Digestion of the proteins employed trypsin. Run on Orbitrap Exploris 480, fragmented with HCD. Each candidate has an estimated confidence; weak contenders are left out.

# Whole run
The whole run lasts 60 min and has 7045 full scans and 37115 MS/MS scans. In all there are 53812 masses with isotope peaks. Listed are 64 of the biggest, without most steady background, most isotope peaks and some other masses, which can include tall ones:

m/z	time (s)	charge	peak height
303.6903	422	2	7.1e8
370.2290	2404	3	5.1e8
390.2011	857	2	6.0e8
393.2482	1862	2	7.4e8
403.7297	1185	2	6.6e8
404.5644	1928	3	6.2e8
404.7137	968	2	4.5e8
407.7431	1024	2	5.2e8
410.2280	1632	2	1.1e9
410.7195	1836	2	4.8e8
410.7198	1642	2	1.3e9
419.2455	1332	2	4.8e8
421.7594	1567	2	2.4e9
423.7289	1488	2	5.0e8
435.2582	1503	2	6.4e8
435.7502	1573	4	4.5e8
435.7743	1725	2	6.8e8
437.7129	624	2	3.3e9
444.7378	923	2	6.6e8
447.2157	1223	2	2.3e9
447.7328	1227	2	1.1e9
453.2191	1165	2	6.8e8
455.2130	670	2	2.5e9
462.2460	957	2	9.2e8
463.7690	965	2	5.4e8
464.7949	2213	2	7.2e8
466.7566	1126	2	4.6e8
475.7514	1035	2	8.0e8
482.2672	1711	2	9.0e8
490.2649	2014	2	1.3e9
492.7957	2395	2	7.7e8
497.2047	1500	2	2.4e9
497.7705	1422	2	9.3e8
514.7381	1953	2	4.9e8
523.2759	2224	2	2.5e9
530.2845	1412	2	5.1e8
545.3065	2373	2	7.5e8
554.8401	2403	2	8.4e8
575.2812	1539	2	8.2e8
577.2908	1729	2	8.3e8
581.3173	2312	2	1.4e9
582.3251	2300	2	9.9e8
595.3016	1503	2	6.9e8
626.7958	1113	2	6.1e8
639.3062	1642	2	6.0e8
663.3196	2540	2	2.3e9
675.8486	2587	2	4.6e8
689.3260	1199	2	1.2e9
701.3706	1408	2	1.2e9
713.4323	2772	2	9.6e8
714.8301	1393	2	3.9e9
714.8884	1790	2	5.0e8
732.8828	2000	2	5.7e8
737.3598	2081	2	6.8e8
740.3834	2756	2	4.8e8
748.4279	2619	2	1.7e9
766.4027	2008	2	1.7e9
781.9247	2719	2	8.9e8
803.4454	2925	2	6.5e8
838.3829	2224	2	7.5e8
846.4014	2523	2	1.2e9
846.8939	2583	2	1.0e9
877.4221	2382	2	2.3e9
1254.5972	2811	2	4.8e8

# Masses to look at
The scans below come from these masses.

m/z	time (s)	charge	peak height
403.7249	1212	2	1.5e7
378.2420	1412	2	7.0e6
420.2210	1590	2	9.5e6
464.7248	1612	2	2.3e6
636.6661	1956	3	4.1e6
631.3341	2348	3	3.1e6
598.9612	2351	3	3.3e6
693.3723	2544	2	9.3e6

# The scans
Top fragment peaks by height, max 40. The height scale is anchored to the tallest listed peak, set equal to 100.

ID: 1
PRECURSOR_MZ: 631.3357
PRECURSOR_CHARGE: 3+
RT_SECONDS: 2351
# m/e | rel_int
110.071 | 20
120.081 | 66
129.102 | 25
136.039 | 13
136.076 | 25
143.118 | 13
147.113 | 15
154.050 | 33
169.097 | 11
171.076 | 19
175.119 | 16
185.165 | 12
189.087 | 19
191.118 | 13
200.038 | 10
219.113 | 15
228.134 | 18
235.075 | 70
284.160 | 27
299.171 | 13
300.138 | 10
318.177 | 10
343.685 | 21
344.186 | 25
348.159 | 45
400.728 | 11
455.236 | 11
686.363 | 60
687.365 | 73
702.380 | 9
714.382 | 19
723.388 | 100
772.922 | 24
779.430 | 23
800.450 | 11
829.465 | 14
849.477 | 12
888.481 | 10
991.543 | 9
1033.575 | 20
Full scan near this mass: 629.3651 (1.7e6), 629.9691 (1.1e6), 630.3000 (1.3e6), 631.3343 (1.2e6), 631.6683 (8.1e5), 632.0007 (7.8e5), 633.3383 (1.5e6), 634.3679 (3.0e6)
Peptide matches:
1. SM(ox)IVPAMLGHTIAVHNGK	90%
Peak labels: {"H immonium": 110.071, "y1-H2O": 129.102, "y1": 147.113, "b2-CH4SO": 171.076, "b2": 235.075, "b3-CH4SO": 284.160, "internal PAM": 300.138, "y3": 318.177, "b3": 348.159, "y4": 455.236, "y14-H2O 2+": 714.382, "y14 2+": 723.388, "y15 2+": 772.922, "y16 2+": 829.465}

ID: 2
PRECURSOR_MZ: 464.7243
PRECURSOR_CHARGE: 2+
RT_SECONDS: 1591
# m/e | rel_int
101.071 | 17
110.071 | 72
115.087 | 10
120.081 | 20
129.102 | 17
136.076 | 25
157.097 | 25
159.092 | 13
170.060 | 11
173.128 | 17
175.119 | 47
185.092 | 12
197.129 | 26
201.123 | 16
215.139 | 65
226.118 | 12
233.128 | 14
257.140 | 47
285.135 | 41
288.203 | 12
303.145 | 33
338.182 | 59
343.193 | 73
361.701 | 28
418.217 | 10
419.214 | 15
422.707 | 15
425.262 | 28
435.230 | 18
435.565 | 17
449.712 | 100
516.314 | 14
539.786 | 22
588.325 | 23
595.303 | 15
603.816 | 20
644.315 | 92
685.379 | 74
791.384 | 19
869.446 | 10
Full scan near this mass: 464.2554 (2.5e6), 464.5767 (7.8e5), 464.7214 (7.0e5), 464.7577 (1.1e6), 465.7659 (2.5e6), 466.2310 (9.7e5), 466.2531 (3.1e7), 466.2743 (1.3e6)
Peptide matches:
1. HFPEGWR	90%
Peak labels: {"H immonium": 110.071, "F immonium": 120.081, "W immonium": 159.092, "y1": 175.119, "a2": 257.140, "b2": 285.135, "y3": 418.217, "y5": 644.315, "y6": 791.384}

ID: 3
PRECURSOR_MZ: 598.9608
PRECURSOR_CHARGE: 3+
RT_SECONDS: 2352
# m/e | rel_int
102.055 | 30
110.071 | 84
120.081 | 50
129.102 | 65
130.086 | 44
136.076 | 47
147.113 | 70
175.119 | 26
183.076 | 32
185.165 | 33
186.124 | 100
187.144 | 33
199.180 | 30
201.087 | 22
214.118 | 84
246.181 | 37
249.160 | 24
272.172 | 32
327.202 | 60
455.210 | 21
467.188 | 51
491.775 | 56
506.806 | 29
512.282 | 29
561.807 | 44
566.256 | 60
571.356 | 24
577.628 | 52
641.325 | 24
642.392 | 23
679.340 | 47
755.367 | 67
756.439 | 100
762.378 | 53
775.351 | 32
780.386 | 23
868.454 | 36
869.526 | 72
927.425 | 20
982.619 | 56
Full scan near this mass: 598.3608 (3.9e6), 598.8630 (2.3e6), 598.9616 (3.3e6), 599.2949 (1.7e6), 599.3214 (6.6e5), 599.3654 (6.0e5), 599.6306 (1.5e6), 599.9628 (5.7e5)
Peptide matches:
1. (ac)-SAEHVLTM(ox)LNEHEVK	99%
Peak labels: {"a1": 102.055, "H immonium": 110.071, "y1-H2O": 129.102, "y1-NH3": 130.086, "y1": 147.113, "b2-H2O": 183.076, "b2": 201.087, "y2": 246.181, "b8-H2O 2+": 455.210, "b4": 467.188, "y4": 512.282, "b5": 566.256, "parent-CH4SO 3+": 577.628, "y5": 641.325, "b6": 679.340, "y6": 755.367, "b7-H2O": 762.378, "b13 2+": 775.351, "b7": 780.386, "y7": 868.454, "b8": 927.425}
Apparently also in the isolation window: NVLINASPIVR (2+), giving y1 175.119, b2 214.118, b3 327.202, y5 571.356, y6 642.392, y7 756.439

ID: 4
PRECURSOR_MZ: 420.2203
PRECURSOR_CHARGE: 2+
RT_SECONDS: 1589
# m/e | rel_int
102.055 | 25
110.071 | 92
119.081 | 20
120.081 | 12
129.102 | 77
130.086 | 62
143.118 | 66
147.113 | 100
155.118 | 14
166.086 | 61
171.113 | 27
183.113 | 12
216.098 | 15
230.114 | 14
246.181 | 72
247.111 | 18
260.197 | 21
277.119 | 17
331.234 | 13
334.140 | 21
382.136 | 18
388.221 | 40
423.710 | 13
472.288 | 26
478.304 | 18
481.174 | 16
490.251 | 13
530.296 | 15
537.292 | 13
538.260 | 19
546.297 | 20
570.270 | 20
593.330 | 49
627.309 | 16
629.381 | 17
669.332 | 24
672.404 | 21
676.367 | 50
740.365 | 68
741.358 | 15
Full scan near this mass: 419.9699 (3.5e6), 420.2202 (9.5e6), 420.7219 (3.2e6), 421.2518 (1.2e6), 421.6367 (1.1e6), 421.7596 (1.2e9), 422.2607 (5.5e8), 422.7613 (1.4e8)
Peptide matches:
1. VM(ox)DFALK	99%
Peak labels: {"F immonium": 120.081, "y1-H2O": 129.102, "y1-NH3": 130.086, "y1": 147.113, "b2-CH4SO": 183.113, "b2": 247.111, "y2": 260.197, "y3": 331.234, "a3": 334.140, "parent-CH4SO 2+": 388.221, "y4": 478.304, "internal M(ox)DFA": 481.174, "y5": 593.330, "y6-CH4SO": 676.367, "y6": 740.365}

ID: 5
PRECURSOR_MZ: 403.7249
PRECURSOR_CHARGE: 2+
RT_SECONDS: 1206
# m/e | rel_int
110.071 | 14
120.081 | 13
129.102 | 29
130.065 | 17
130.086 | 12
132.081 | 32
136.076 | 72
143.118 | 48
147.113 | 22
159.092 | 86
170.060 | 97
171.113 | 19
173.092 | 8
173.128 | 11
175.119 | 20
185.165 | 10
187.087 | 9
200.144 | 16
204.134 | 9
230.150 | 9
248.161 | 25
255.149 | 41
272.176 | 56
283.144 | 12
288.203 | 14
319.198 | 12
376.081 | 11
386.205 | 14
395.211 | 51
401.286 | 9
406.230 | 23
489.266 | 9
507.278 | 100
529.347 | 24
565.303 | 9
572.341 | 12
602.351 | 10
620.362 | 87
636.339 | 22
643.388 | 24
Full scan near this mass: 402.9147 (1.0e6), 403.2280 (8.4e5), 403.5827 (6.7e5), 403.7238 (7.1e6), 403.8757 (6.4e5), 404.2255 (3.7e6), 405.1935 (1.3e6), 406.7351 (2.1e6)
Peptide matches:
1. GLAASLM(ox)K	55%
Peak labels: {"y1-H2O": 129.102, "y1-NH3": 130.086, "a2": 143.118, "y1": 147.113, "b2": 171.113, "y2-CH4SO": 230.150, "parent-NH3 2+": 395.211, "y5": 565.303, "y6-CH4SO": 572.341, "y6": 636.339}

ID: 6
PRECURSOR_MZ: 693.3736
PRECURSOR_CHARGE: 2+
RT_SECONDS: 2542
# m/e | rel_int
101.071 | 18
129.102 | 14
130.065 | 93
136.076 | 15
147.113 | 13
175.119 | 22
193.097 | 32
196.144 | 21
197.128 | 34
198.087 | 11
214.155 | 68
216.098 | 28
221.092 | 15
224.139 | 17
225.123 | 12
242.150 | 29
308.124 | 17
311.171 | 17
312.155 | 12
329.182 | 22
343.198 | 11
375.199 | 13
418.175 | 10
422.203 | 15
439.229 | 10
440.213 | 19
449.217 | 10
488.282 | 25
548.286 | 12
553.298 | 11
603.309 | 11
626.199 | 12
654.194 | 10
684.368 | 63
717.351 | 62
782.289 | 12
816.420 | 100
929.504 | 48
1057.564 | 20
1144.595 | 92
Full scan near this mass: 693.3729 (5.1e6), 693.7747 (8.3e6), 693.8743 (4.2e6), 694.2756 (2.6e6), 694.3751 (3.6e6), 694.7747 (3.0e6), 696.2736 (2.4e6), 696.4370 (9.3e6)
Peptide matches:
1. QLSQIVNDLAER	99%
Peak labels: {"a1": 101.071, "y1": 175.119, "internal SQ-H2O": 198.087, "a2": 214.155, "internal SQ": 216.098, "b2-H2O": 224.139, "b2-NH3": 225.123, "b2": 242.150, "b3-H2O": 311.171, "b3-NH3": 312.155, "b3": 329.182, "y3": 375.199, "b4-H2O": 439.229, "b4-NH3": 440.213, "y4": 488.282, "b5-NH3": 553.298, "y5": 603.309, "parent-H2O 2+": 684.368, "y6": 717.351, "y7": 816.420, "y8": 929.504, "y9": 1057.564, "y10": 1144.595}

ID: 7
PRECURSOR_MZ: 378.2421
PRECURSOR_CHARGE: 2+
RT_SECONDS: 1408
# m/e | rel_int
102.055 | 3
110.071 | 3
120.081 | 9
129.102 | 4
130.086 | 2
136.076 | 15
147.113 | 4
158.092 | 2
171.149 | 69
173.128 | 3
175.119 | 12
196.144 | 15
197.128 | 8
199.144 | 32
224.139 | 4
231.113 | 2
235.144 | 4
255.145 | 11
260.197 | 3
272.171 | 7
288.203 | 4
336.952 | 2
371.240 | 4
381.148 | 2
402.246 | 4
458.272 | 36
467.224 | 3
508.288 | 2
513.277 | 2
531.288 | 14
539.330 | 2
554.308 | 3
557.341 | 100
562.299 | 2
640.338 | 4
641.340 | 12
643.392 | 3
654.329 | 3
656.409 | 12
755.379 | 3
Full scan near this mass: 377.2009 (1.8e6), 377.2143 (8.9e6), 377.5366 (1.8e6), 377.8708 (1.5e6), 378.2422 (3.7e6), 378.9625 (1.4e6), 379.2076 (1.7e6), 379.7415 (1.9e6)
Peptide matches:
1. VVVSVPR	98%
Peak labels: {"y1-NH3": 158.092, "a2": 171.149, "y1": 175.119, "internal VP": 197.128, "b2": 199.144, "y2-NH3": 255.145, "y2": 272.171, "y3": 371.240, "y4": 458.272, "y5-H2O": 539.330, "y5": 557.341, "y6": 656.409}

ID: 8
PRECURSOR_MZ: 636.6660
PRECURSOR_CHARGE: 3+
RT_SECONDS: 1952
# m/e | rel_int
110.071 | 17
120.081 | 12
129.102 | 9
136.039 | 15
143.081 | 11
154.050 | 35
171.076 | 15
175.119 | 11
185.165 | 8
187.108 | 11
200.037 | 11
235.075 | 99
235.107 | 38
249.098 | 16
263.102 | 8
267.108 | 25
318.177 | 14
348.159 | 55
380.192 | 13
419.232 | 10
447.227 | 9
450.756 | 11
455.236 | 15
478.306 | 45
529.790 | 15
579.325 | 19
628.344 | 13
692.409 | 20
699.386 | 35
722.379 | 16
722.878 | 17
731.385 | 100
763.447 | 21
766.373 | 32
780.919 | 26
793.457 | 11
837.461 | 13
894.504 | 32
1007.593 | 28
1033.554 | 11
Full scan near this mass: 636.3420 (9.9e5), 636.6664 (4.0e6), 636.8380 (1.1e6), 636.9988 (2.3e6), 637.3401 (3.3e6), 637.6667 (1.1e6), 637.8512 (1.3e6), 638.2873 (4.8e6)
Compared with scan 1, the neutral mass is about 15.99 Da heavier. Shared peaks include that scan's b2, b3, y3 and y4. Shifted by that mass, divided by the ion's charge: scan 1's y14 2+ to 731.385, y15 2+ to 780.919, y16 2+ to 837.461.
Peptide matches:
1. SM(ox)IVPAM(ox)LGHTIAVHNGK	90%
Peak labels: {"H immonium": 110.071, "y1-H2O": 129.102, "b2-CH4SO": 171.076, "y2-NH3": 187.108, "b2": 235.075, "y3": 318.177, "b3": 348.159, "a4": 419.232, "b4": 447.227, "y4": 455.236, "y14-CH4SO 2+": 699.386, "y14-H2O 2+": 722.379, "y14-NH3 2+": 722.878, "y14 2+": 731.385, "y15 2+": 780.919, "y16 2+": 837.461, "y10": 1033.554}

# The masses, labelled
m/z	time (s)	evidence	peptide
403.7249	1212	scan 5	GLAASLM(ox)K (uncertain)
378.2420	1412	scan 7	VVVSVPR
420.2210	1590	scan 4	VM(ox)DFALK
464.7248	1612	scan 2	HFPEGWR
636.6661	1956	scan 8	SM(ox)IVPAM(ox)LGHTIAVHNGK
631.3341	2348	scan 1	SM(ox)IVPAMLGHTIAVHNGK
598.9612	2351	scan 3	(ac)-SAEHVLTM(ox)LNEHEVK
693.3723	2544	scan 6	QLSQIVNDLAER